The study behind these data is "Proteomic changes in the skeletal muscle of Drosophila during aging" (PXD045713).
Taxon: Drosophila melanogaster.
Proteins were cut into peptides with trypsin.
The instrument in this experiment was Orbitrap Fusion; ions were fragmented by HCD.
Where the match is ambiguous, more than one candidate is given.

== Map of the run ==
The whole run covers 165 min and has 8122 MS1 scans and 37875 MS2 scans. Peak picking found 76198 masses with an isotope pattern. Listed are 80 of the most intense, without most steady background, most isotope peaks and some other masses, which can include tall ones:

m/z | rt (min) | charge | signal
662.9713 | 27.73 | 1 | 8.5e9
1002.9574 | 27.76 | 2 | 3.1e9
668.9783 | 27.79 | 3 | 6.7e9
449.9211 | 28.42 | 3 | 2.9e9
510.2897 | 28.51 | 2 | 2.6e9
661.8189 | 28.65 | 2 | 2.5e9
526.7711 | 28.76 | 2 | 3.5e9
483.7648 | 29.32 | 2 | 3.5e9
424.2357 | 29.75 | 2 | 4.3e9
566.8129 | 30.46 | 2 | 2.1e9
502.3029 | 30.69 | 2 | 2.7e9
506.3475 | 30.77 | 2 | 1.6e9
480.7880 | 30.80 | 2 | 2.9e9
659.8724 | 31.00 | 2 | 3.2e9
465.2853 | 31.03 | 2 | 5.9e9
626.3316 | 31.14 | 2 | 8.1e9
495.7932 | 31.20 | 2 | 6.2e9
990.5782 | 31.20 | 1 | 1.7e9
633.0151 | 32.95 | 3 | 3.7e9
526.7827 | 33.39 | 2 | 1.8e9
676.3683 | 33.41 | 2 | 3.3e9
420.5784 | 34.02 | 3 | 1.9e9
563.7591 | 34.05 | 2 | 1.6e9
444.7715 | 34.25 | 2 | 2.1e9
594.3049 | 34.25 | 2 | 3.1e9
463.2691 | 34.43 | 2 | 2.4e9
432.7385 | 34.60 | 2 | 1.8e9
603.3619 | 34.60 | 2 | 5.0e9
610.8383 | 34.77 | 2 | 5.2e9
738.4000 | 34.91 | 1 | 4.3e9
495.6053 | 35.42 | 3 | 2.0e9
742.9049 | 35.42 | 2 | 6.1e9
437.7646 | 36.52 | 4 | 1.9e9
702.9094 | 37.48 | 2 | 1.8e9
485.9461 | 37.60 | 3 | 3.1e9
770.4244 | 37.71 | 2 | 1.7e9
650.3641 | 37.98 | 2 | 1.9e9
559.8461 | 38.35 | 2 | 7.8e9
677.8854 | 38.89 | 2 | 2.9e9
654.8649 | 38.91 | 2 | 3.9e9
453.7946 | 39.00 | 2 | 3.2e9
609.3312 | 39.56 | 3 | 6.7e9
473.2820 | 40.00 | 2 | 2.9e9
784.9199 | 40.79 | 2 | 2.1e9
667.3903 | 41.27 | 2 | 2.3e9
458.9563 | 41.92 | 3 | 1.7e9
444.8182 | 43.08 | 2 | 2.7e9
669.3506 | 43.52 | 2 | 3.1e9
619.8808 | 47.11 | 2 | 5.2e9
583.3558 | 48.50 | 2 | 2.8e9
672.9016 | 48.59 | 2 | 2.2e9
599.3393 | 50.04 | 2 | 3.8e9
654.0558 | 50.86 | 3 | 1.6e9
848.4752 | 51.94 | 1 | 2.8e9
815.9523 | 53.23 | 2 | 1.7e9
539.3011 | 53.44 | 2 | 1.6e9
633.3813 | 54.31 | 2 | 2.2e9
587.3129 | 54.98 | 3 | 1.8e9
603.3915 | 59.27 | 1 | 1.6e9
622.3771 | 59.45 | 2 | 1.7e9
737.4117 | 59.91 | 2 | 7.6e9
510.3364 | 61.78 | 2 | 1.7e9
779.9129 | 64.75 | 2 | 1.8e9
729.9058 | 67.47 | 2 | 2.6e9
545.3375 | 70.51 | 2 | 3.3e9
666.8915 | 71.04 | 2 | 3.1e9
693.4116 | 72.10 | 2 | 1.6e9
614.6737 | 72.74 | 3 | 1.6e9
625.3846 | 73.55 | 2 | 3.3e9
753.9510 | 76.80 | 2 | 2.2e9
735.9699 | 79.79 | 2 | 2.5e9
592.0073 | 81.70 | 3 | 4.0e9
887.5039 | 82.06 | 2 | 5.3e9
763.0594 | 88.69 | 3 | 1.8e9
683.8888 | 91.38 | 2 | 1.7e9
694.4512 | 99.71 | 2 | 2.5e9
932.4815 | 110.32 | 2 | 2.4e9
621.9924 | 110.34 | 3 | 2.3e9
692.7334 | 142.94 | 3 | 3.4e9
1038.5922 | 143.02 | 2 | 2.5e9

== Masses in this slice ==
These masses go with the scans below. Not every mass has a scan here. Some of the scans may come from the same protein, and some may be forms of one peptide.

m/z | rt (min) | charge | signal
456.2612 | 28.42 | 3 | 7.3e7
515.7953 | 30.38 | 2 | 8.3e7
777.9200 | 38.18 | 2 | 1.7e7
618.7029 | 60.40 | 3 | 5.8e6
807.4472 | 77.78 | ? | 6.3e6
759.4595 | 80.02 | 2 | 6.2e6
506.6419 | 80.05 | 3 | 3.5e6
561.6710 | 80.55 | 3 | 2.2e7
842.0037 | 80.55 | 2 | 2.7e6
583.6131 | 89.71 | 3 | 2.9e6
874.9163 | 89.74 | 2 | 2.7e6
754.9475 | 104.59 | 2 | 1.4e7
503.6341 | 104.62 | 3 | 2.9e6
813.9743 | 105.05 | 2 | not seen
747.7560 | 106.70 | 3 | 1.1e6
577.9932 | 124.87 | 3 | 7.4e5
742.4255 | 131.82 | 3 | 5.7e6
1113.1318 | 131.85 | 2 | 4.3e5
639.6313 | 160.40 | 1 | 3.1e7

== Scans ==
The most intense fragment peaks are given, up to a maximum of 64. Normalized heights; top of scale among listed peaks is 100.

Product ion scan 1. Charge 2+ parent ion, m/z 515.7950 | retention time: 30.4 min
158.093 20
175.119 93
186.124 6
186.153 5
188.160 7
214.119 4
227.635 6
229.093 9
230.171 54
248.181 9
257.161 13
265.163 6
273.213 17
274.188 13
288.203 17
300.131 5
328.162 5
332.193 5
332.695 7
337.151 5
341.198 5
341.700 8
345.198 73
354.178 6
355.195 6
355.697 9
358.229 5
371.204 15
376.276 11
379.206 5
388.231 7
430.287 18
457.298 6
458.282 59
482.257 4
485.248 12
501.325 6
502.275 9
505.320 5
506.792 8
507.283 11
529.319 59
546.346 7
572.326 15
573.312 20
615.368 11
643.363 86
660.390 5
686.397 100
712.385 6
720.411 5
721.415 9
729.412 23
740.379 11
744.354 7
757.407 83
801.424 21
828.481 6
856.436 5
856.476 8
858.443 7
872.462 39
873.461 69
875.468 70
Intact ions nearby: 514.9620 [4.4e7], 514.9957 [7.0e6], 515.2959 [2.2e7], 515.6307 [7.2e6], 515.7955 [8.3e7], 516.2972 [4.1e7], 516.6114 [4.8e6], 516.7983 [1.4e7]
Sequence: [+229.1629]-DIANNVR
P(correct): 99%
From: Uncharacterized protein DmX (Rbcn-3A, Q24593)
Ion assignments: y6 686.397, y1 175.119, b4 643.363, b5 757.407, b1 345.198, b3 529.319, b2 458.282, whole tag 230.171, a5 729.412, y5 573.312, y1-NH3 158.093, a2 430.287, y3-NH3 371.204, y2 274.188, y2-NH3 257.161, y4-NH3 485.248, b5-NH3 740.379, a4 615.368, p-NH3++ 507.283, int. NN 229.093, y4 502.275, p-H2O++ 506.792, b6 856.476, y3 388.231, a6 828.481, int. NV-CO 186.124, a3 501.325, int. ANN 300.131, int. NNV 328.162, int. NV 214.119

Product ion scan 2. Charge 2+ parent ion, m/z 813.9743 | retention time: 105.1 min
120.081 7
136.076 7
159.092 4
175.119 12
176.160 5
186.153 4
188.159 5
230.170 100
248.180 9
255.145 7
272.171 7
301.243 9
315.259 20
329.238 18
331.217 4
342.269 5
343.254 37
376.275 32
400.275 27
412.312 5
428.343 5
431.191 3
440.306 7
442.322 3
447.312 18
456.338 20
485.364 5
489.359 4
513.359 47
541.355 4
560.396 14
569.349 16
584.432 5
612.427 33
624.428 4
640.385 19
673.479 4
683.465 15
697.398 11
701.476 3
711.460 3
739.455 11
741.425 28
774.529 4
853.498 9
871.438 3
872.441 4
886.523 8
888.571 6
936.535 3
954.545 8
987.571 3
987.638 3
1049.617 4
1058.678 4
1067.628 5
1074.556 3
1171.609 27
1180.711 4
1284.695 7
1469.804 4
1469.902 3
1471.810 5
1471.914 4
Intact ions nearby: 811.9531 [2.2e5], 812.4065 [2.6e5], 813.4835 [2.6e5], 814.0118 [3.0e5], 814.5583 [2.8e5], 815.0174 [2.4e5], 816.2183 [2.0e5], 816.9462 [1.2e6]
Sequence: [+229.1629]-ILPAFDTPTGIPR
P(correct): 99%
From: alpha-1,2-Mannosidase (alpha-Man-Ic, Q8IMK0)
Ion assignments: whole tag 230.170, b1 343.254, y7 741.425, y11 1171.609, a1 315.259, b2 456.338, y1 175.119, b6 886.523, imm. F 120.081, y2-NH3 255.145, y2 272.171, y12 1284.695, a2 428.343, b4 624.428, b7 987.571, int. PAFD 431.191, y10 1074.556

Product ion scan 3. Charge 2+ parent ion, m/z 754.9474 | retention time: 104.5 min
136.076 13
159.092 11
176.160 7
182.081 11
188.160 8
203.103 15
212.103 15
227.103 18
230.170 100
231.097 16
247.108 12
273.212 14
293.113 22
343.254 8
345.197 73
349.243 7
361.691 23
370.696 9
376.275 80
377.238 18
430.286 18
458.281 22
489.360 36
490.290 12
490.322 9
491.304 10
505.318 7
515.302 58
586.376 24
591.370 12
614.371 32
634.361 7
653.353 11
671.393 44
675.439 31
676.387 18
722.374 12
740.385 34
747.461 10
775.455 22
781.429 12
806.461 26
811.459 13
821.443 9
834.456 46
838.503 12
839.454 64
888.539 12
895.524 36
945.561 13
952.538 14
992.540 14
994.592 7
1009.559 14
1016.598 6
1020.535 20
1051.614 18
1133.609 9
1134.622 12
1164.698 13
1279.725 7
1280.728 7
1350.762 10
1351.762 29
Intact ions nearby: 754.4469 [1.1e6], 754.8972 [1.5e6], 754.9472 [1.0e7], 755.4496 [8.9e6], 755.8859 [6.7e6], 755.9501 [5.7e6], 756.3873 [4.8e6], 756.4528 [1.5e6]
Sequence: [+229.1629]-DLGVGYWLK[+229.1629]
P(correct): 99%
From: Uncharacterized protein DmX (Rbcn-3A, Q24593)
Ion assignments: whole tag 230.170, y1 376.275, b1 345.197, b3 515.302, b6 834.456, b5 671.393, y2 489.360, y5 895.524, b4 614.371, y3 675.439, a6 806.461, a4 586.376, b2 458.281, b7 1020.535, a2 430.286, y7 1051.614, a7 992.540, imm. Y 136.076, y8 1164.698, y4 838.503, b8 iso1 1134.622, imm. W 159.092, b8 1133.609, y6 994.592

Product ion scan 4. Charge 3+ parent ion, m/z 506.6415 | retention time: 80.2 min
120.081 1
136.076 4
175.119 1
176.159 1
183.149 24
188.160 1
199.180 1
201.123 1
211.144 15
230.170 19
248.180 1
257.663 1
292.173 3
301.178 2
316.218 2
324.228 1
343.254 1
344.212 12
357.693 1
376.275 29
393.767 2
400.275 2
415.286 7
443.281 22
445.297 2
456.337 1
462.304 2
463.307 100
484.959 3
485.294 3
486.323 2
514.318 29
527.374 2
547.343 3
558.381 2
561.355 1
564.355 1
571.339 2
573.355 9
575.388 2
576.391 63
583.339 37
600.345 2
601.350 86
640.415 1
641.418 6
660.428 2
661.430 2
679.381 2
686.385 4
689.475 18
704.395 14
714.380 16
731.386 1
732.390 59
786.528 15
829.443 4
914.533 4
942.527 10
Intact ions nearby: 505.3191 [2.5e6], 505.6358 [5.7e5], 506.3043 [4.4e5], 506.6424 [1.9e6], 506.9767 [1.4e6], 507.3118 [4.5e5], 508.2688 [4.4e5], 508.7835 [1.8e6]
Sequence: [+229.1629]-NVASMPLISK[+229.1629]
P(correct): 99%
From: Uncharacterized protein DmX (Rbcn-3A, Q24593)
Ion assignments: y2 463.307, b4 601.350, y3 576.391, b5 732.390, b4-H2O 583.339, b3 514.318, y1 376.275, int. PL-CO 183.149, b2 443.281, whole tag 230.170, y4 689.475, b5-H2O 714.380, y5 786.528, int. PL 211.144, a5 704.395, b1 344.212, b7 942.527, a4 573.355, a2 415.286, a7 914.533, b6 829.443, y5++ 393.767, a3 486.323, y2-H2O 445.297, y3-H2O 558.381, a1 316.218, int. IS 201.123, int. PLI 324.228

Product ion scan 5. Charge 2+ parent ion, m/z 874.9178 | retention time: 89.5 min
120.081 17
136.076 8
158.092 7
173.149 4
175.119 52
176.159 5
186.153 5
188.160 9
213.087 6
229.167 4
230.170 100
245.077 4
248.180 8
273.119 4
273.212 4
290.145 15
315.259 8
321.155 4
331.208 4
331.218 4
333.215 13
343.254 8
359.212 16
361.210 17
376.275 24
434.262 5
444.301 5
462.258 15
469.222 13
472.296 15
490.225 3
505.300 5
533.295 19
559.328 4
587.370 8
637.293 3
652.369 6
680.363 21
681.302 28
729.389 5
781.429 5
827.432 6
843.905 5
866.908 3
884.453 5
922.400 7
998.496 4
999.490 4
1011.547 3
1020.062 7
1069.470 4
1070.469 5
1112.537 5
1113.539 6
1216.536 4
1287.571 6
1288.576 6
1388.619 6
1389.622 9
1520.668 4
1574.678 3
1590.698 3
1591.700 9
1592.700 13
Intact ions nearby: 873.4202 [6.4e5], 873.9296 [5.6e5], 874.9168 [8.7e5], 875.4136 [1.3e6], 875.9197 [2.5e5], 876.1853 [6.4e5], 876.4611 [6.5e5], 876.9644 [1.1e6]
Sequence: [+229.1629]-MTAFFGNNFAEDR
P(correct): 99%
From: Uncharacterized protein DmX (Rbcn-3A, Q24593)
Ion assignments: whole tag 230.170, y1 175.119, b4 680.363, b3 533.295, imm. F 120.081, b1 361.210, y2 290.145, b2 462.258, a1 333.215, y12 iso1 1389.622, y1-NH3 158.092, y8 922.400, b5 827.432, y12 1388.619, a4 652.369, y11 iso1 1288.576, y11 1287.571, b8 iso1 1113.539, a2 434.262, a3 505.300, b6 884.453, b8 1112.537, y9 iso1 1070.469, y2-NH3 273.119, y10 1216.536, b7 998.496, y9 1069.470, y5 637.293, y4 490.225

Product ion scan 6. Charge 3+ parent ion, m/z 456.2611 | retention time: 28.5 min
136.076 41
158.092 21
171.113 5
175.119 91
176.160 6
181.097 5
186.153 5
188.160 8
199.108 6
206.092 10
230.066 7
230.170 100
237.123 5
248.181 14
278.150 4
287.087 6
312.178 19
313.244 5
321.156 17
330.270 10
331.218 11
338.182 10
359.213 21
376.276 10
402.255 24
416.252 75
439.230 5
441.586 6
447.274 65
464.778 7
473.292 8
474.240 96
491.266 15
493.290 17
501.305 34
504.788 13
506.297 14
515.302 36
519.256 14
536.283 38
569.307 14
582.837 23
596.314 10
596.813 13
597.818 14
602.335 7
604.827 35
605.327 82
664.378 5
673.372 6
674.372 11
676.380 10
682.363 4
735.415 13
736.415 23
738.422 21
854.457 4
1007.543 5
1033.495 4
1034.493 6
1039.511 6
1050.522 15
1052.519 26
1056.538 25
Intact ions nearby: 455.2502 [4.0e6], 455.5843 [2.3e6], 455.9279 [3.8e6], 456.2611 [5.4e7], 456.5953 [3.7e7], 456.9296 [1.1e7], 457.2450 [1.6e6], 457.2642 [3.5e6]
Sequence: [+229.1629]-EDK[+229.1629]PTYR
P(correct): 99%
From: Uncharacterized protein DmX (Rbcn-3A, Q24593)
Ion assignments: whole tag 230.170, b2 474.240, y1 175.119, b3++ 416.252, y5++ 447.274, imm. Y 136.076, y4 536.283, b5++ 515.302, b1 359.213, y1-NH3 158.092, y2-NH3 321.156, b5-H2O++ 506.297, y4-NH3 519.256, y6++ 504.788, a1 331.218, y2 338.182, int. DK[+229.1629] 473.292, b4++ 464.778, int. PT 199.108, int. PT-H2O 181.097, y3 439.230, int. PT-CO 171.113

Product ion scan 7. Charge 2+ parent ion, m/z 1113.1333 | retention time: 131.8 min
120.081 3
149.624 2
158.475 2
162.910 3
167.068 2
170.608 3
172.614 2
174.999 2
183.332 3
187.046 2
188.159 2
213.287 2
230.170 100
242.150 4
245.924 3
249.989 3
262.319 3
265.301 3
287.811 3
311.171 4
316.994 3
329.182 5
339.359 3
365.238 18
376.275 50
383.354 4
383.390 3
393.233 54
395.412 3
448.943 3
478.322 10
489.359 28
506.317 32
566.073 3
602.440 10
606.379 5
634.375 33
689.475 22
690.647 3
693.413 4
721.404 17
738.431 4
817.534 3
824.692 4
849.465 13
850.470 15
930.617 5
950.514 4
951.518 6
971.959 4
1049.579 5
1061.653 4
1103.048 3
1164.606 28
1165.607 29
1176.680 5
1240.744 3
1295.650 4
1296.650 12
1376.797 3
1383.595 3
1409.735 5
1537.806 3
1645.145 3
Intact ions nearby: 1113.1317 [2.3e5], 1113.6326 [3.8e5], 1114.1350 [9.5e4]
Sequence: [+229.1629]-YLQSQTVDMLQSIIK[+229.1629]
P(correct): 99%
From: Uncharacterized protein DmX (Rbcn-3A, Q24593)
Ion assignments: whole tag 230.170, b1 393.233, y1 376.275, b3 634.375, b2 506.317, b8 iso1 1165.607, b8 1164.606, y2 489.359, y4 689.475, a1 365.238, b4 721.404, b5 849.465, a2 478.322, y3 602.440, a3 606.379, b7 1049.579, y6 930.617, int. LQS 329.182, y8 1176.680, b9 1295.650, b6 950.514, int. LQS-H2O 311.171, y7 1061.653, int. LQ 242.150, a4 693.413, y5 817.534, y10 1376.797

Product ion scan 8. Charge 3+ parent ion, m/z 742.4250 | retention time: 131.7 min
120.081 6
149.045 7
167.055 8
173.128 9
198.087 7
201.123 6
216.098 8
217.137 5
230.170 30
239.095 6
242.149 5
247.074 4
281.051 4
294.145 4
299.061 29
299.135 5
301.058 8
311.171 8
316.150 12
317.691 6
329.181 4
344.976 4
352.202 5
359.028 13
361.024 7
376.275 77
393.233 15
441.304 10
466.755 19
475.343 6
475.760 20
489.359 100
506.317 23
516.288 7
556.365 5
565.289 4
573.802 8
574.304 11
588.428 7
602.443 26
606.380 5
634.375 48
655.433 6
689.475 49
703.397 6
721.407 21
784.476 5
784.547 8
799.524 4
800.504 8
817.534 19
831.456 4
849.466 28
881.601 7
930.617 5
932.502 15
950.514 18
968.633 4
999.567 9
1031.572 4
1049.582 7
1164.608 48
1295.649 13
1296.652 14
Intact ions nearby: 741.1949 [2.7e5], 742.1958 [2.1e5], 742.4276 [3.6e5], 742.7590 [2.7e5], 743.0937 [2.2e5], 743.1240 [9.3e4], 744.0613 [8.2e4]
Same neutral mass as scan 7, in a different charge state and at about the same time. Recurring here: that scan's b8, b9, y1, y2, y3, y4, y5 and y6.
Sequence: [+229.1629]-YLQSQTVDMLQSIIK[+229.1629]
P(correct): 99%
From: Uncharacterized protein DmX (Rbcn-3A, Q24593)
Ion assignments: y2 489.359, y1 376.275, y4 689.475, b3 634.375, b8 1164.608, whole tag 230.170, b5 849.466, y3 602.443, b2 506.317, b4 721.407, y5 817.534, b6 950.514, b1 393.233, b6-H2O 932.502, b9 iso1 1296.652, b9 1295.649, int. TVD 316.150, int. TV-CO 173.128, int. QS 216.098, int. LQS-H2O 311.171, y5-NH3 800.504, b7 1049.582, int. QS-H2O 198.087, int. TV 201.123, b4-H2O 703.397, y6 930.617, a3 606.380, int. LQ 242.149, int. DM 247.074, b5-H2O 831.456, y5-H2O 799.524, int. LQS 329.181, b7-H2O 1031.572
Apparently also in the isolation window: [+229.1629]-VLNVETNFISPPVIVK[+229.1629] (3+, m/z 743.12): y2 475.343, b3 556.365, y3 588.428, b4 655.433, b5 784.476, y5 784.547, y6 881.601, y7 968.633, b7 999.567

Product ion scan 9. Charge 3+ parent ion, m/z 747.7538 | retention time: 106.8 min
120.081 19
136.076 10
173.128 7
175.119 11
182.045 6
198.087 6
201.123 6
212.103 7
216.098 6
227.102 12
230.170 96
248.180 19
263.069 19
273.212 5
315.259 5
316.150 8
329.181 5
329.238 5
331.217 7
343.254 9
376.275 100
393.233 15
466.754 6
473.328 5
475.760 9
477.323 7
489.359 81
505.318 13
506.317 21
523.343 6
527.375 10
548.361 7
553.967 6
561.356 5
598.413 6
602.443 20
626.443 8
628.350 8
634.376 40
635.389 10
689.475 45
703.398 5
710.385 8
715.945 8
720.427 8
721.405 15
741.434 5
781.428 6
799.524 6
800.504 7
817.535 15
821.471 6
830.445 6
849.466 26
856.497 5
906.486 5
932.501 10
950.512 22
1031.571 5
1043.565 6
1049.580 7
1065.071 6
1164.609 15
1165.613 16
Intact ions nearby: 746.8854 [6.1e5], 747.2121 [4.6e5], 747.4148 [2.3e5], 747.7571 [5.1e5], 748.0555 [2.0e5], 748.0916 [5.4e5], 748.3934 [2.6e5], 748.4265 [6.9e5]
Compared with scan 8, the neutral mass is about 15.99 Da heavier. The peaks in common include scan 8's b6, b7, b8, y1, y2, y3, y4 and y5.
Sequence: [+229.1629]-YLQSQTVDM[+15.9949]LQSIIK[+229.1629]
P(correct): 99%
From: Uncharacterized protein DmX (Rbcn-3A, Q24593)
Ion assignments: y1 376.275, whole tag 230.170, y2 489.359, y4 689.475, b3 634.376, b5 849.466, b6 950.512, b2 506.317, y3 602.443, int. DM[+15.9949] 263.069, b8 iso1 1165.613, b1 393.233, b4 721.405, b8 1164.609, y5 817.535, imm. Y 136.076, b6-H2O 932.501, int. TVD 316.150, b7 1049.580, y5-NH3 800.504, int. TV-CO 173.128, a5 821.471, int. TV 201.123, int. QS-H2O 198.087, int. QS 216.098, y5-H2O 799.524, b4-H2O 703.398, b7-H2O 1031.571, int. LQS 329.181

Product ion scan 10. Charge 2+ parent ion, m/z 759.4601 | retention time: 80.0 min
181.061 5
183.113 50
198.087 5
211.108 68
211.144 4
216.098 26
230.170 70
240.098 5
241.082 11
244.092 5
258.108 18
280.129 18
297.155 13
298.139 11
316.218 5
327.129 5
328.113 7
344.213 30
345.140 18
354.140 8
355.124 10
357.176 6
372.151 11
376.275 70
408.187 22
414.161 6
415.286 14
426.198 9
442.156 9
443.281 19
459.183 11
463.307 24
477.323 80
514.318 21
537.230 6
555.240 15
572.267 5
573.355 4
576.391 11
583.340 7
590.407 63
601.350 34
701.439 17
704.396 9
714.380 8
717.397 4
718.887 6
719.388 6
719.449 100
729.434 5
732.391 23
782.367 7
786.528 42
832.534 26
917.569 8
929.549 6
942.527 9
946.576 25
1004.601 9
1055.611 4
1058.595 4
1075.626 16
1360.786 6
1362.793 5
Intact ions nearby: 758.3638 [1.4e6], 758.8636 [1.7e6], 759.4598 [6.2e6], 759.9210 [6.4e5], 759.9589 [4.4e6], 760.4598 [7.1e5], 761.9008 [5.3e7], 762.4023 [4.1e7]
Same neutral mass as scan 4, at another charge and at about the same time. Recurring here: scan 4's b3, b4, b5, b7, y1, y2, y3 and y5.
Sequence: [+229.1629]-NVASMPLISK[+229.1629]
P(correct): 99%
From: Uncharacterized protein DmX (Rbcn-3A, Q24593)
Ion assignments: whole tag 230.170, y1 376.275, y5 786.528, b4 601.350, b1 344.213, y2 463.307, b5 732.391, b3 514.318, b2 443.281, a2 415.286, y3 576.391, b7 942.527, a5 704.396, y7 1004.601, b5-H2O 714.380, y6 917.569, b4-H2O 583.340, a1 316.218, a4 573.355, b8 1055.611

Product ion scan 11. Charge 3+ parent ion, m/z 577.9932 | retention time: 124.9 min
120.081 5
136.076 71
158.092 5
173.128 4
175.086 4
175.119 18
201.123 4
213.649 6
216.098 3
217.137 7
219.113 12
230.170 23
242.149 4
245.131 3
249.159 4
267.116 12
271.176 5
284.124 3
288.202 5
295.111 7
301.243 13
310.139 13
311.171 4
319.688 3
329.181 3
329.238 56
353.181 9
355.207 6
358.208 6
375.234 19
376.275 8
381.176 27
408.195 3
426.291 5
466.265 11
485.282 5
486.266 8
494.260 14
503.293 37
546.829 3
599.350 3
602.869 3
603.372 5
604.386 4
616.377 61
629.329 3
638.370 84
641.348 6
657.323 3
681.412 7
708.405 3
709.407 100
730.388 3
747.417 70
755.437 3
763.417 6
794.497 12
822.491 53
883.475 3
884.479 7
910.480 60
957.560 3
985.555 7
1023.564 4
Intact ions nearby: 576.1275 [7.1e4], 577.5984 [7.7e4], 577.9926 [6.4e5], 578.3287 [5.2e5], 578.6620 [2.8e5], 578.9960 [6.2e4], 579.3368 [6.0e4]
Sequence: [+229.1629]-VPPDALYMLQSIR
P(correct): 99%
From: Neuropathy target esterase sws (sws, Q9U969)
Ion assignments: b5 709.407, b4 638.370, imm. Y 136.076, y6 747.417, y5 616.377, y7 910.480, b1 329.238, b6 822.491, y4 503.293, int. PPDA 381.176, whole tag 230.170, y3 375.234, y1 175.119, int. PPDAL 494.260, a1 301.243, int. PPD 310.139, a6 794.497, int. YM-CO 267.116, y4-NH3 486.266, int. YM 295.111, int. ML-CO 217.137, b7 985.555, a5 681.412, y3-NH3 358.208, y2 288.202, y2-NH3 271.176, y1-NH3 158.092, b2 426.291, y4-H2O 485.282, int. LQ 242.149, int. LQS-H2O 311.171, y8 1023.564, int. SI-CO 173.128, int. SI 201.123, y5-NH3 599.350, int. LQS 329.181, int. PDA 284.124, a7 957.560, int. QS 216.098, int. LYM 408.195, y6-NH3 730.388, int. ML 245.131, int. PPDALY 657.323

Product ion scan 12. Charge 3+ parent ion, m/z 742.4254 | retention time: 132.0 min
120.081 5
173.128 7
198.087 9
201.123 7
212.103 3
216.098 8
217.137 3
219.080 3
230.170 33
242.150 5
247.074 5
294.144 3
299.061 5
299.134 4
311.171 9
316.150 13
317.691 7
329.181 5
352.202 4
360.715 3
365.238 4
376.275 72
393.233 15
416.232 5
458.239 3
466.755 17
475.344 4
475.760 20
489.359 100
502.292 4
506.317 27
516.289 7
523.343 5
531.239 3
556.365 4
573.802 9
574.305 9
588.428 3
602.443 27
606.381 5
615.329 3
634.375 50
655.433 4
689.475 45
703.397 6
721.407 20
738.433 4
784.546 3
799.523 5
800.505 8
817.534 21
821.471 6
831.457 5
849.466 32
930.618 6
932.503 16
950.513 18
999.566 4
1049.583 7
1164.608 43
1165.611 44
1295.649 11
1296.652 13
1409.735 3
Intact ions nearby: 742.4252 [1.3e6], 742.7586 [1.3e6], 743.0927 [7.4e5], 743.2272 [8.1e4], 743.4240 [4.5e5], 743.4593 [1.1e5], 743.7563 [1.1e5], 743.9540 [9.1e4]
The same precursor as scan 8 and at about the same time. Shared peaks include that scan's b8, b9, y1, y2, y3, y4, y5 and y6.
Sequence: [+229.1629]-YLQSQTVDMLQSIIK[+229.1629]
P(correct): 99%
From: Uncharacterized protein DmX (Rbcn-3A, Q24593)
Ion assignments: y2 489.359, y1 376.275, b3 634.375, y4 689.475, b8 iso1 1165.611, b8 1164.608, whole tag 230.170, b5 849.466, y3 602.443, b2 506.317, y5 817.534, b4 721.407, b6 950.513, b6-H2O 932.503, b1 393.233, b9 iso1 1296.652, int. TVD 316.150, b9 1295.649, int. QS-H2O 198.087, int. LQS-H2O 311.171, y5-NH3 800.505, int. QS 216.098, b7 1049.583, int. TV-CO 173.128, int. TV 201.123, b4-H2O 703.397, a5 821.471, y6 930.618, y5-H2O 799.523, int. DM 247.074, int. LQ 242.150, int. LQS 329.181, b5-H2O 831.457, a3 606.381, a1 365.238, int. DM-CO 219.080

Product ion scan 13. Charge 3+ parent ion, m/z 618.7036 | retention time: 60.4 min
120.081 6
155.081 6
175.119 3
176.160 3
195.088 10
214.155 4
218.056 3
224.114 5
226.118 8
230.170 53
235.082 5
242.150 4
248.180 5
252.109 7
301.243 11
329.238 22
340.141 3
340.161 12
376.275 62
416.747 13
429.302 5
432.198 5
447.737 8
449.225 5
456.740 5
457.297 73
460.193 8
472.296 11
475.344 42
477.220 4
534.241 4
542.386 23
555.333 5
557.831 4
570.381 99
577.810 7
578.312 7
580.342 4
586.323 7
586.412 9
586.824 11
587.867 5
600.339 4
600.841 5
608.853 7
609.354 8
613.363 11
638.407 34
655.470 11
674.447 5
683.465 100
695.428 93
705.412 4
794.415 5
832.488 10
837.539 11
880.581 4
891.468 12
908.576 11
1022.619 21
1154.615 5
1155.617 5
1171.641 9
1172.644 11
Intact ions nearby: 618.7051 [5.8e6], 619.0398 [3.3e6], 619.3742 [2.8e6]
Sequence: [+229.1629]-VQIIPGANHGYVK[+229.1629]
P(correct): 99%
From: Uncharacterized protein DmX (Rbcn-3A, Q24593)
Ion assignments: b4 683.465, b3 570.381, y4 695.428, b2 457.297, y1 376.275, whole tag 230.170, y2 475.344, y3 638.407, a3 542.386, b1 329.238, b8 1022.619, y5++ 416.747, int. PGAN 340.161, y9 iso1 1172.644, a1 301.243, y9++ iso1 586.824, a4 655.470, b7 908.576, b6 837.539, int. HG 195.088, y5 832.488, y9 1171.641, b10++ iso1 609.354, int. PGA 226.118, y9++ 586.323, y9-NH3++ iso1 578.312, y9-NH3++ 577.810, int. NH 252.109, b10++ 608.853, int. PG 155.081, a2 429.302, b10-NH3++ iso1 600.841, y9-NH3 iso1 1155.617, int. NH-CO 224.114, y9-NH3 1154.615, int. QI 242.150, int. PGANH 477.220, int. QI-CO 214.155, b9++ 580.342, b10-NH3++ 600.339, a7 880.581, int. PGANHG 534.241

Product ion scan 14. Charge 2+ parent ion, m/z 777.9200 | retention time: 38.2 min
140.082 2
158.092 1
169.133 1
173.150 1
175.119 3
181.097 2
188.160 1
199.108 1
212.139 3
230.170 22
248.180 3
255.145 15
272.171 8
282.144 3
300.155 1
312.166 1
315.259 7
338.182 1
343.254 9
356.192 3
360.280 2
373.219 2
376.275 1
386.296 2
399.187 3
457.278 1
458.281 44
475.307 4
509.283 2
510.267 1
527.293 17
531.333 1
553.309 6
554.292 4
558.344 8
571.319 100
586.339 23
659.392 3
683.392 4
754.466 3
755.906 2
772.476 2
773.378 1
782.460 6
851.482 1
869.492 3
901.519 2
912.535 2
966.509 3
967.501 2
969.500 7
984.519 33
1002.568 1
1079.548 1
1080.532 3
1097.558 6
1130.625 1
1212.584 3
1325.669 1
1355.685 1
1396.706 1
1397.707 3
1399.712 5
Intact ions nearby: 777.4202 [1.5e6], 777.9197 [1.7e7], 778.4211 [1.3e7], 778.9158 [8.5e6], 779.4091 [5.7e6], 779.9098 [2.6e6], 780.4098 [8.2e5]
Sequence: [+229.1629]-LDQPVSDPTTPR
P(correct): 99%
From: AT08590p (Ccdc6, Q8IHE7)
Ion assignments: y5 571.319, b2 458.281, b7 984.519, b3 586.339, whole tag 230.170, y2-NH3 255.145, b1 343.254, y2 272.171, a3 558.344, a1 315.259, y9 969.500, y10 1097.558, b5 782.460, y5-H2O 553.309, y5-NH3 554.292, b4 683.392, y1 175.119, int. PTT-H2O 282.144, b6 869.492, y10-NH3 1080.532, a5 754.466, int. PVSD 399.187, y3-NH3 356.192, y11 1212.584, b7-H2O 966.509, int. PT-H2O 181.097, b7-NH3 967.501, y3 373.219, y10-H2O 1079.548, y1-NH3 158.092, int. PTT 300.155, int. PT 199.108, y7 773.378, b6-H2O 851.482

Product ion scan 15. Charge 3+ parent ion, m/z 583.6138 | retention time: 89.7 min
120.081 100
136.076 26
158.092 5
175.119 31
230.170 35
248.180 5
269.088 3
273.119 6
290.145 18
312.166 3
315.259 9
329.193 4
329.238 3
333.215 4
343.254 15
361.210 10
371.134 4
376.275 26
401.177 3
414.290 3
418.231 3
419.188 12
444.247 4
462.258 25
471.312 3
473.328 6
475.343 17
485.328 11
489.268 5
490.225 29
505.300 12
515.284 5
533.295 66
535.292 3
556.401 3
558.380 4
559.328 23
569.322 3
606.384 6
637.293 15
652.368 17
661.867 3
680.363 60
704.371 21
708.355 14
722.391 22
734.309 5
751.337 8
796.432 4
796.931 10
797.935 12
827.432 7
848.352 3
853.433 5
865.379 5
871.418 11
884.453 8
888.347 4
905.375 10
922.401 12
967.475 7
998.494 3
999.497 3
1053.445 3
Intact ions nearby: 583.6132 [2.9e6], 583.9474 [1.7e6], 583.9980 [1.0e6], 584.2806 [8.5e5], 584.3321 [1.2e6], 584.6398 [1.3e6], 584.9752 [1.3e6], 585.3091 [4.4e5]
Same neutral mass as scan 5, at another charge and at about the same time. The peaks in common include that scan's b5, b6, b7, y1, y2, y4, y5 and y8.
Sequence: [+229.1629]-MTAFFGNNFAEDR
P(correct): 99%
From: Uncharacterized protein DmX (Rbcn-3A, Q24593)
Ion assignments: imm. F 120.081, b3 533.295, b4 680.363, whole tag 230.170, y1 175.119, y4 490.225, b2 462.258, y2 290.145, a4 652.368, y5 637.293, y3 419.188, a3 505.300, y8 922.401, b1 361.210, y8-NH3 905.375, y6 751.337, b6 884.453, b5 827.432, y2-NH3 273.119, b3-H2O 515.284, y1-NH3 158.092, y6-NH3 734.309, y7 865.379, a1 333.215, b2-H2O 444.247, y7-NH3 848.352, b7 iso1 999.497, b7 998.494, y3-H2O 401.177

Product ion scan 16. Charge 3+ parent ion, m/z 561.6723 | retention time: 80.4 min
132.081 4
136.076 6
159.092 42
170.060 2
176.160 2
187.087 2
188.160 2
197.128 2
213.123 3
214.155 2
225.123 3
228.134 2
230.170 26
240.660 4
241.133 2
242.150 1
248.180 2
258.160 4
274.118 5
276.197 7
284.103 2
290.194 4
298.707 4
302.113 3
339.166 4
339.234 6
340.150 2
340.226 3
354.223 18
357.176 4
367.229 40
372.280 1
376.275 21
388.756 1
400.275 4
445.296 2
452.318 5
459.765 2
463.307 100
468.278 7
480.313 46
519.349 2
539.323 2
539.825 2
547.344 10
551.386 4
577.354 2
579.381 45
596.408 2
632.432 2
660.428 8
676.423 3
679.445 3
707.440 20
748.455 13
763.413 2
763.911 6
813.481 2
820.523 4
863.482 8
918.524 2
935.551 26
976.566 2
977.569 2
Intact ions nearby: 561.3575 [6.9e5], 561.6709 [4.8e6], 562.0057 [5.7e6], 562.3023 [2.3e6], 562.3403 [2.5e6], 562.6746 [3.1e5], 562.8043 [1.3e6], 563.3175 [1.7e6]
Sequence: [+229.1629]-HLVQLDWVSK[+229.1629]
P(correct): 99%
From: Uncharacterized protein DmX (Rbcn-3A, Q24593)
Ion assignments: y2 463.307, b2 480.313, b3 579.381, imm. W 159.092, b1 367.229, whole tag 230.170, b6 935.551, y1 376.275, b4 707.440, b4++ 354.223, y4 748.455, y5 863.482, b6++ 468.278, a1 339.234, a2 452.318, int. DW-CO 274.118, b3++ 290.194, a3 551.386, int. QLD 357.176, b2++ 240.660, b5 820.523, int. DW 302.113, a4 679.445, int. VQ 228.134, b6-NH3 918.524, int. QL-CO 214.155, b6-NH3++ 459.765, y6 976.566, y2-H2O 445.296, int. QL 242.150

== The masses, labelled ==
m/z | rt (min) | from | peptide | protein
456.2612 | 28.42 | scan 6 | [+229.1629]-EDK[+229.1629]PTYR | Rbcn-3A
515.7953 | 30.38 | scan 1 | [+229.1629]-DIANNVR | Rbcn-3A
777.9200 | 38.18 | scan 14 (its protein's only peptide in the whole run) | [+229.1629]-LDQPVSDPTTPR | Ccdc6 (rests on one peptide)
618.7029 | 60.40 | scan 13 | [+229.1629]-VQIIPGANHGYVK[+229.1629] | Rbcn-3A
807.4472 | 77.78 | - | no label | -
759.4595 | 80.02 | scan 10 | [+229.1629]-NVASMPLISK[+229.1629] | Rbcn-3A
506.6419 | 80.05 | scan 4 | [+229.1629]-NVASMPLISK[+229.1629] | Rbcn-3A
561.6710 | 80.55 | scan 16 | [+229.1629]-HLVQLDWVSK[+229.1629] | Rbcn-3A
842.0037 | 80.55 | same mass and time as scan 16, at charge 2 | [+229.1629]-HLVQLDWVSK[+229.1629] | Rbcn-3A
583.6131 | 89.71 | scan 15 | [+229.1629]-MTAFFGNNFAEDR | Rbcn-3A
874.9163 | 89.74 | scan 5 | [+229.1629]-MTAFFGNNFAEDR | Rbcn-3A
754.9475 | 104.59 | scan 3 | [+229.1629]-DLGVGYWLK[+229.1629] | Rbcn-3A
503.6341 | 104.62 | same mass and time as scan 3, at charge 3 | [+229.1629]-DLGVGYWLK[+229.1629] | Rbcn-3A
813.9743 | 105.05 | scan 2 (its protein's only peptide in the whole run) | [+229.1629]-ILPAFDTPTGIPR | alpha-Man-Ic (rests on one peptide)
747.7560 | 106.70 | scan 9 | [+229.1629]-YLQSQTVDM[+15.9949]LQSIIK[+229.1629] | Rbcn-3A
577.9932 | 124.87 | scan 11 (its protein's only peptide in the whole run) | [+229.1629]-VPPDALYMLQSIR | sws (rests on one peptide)
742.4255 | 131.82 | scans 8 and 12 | [+229.1629]-YLQSQTVDMLQSIIK[+229.1629] | Rbcn-3A
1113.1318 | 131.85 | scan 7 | [+229.1629]-YLQSQTVDMLQSIIK[+229.1629] | Rbcn-3A
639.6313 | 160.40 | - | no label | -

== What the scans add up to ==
- Scans 1, 3, 4, 5, 6, 7, 8, 9, 10, 12, 13, 15 and 16: 8 peptides of Uncharacterized protein DmX (Rbcn-3A, Q24593). These scans cover residues 47-59, 661-667, 1411-1420, 1568-1577, 1951-1959, 2010-2022, 2553-2567 and 2810-2816 of its 3429 residues.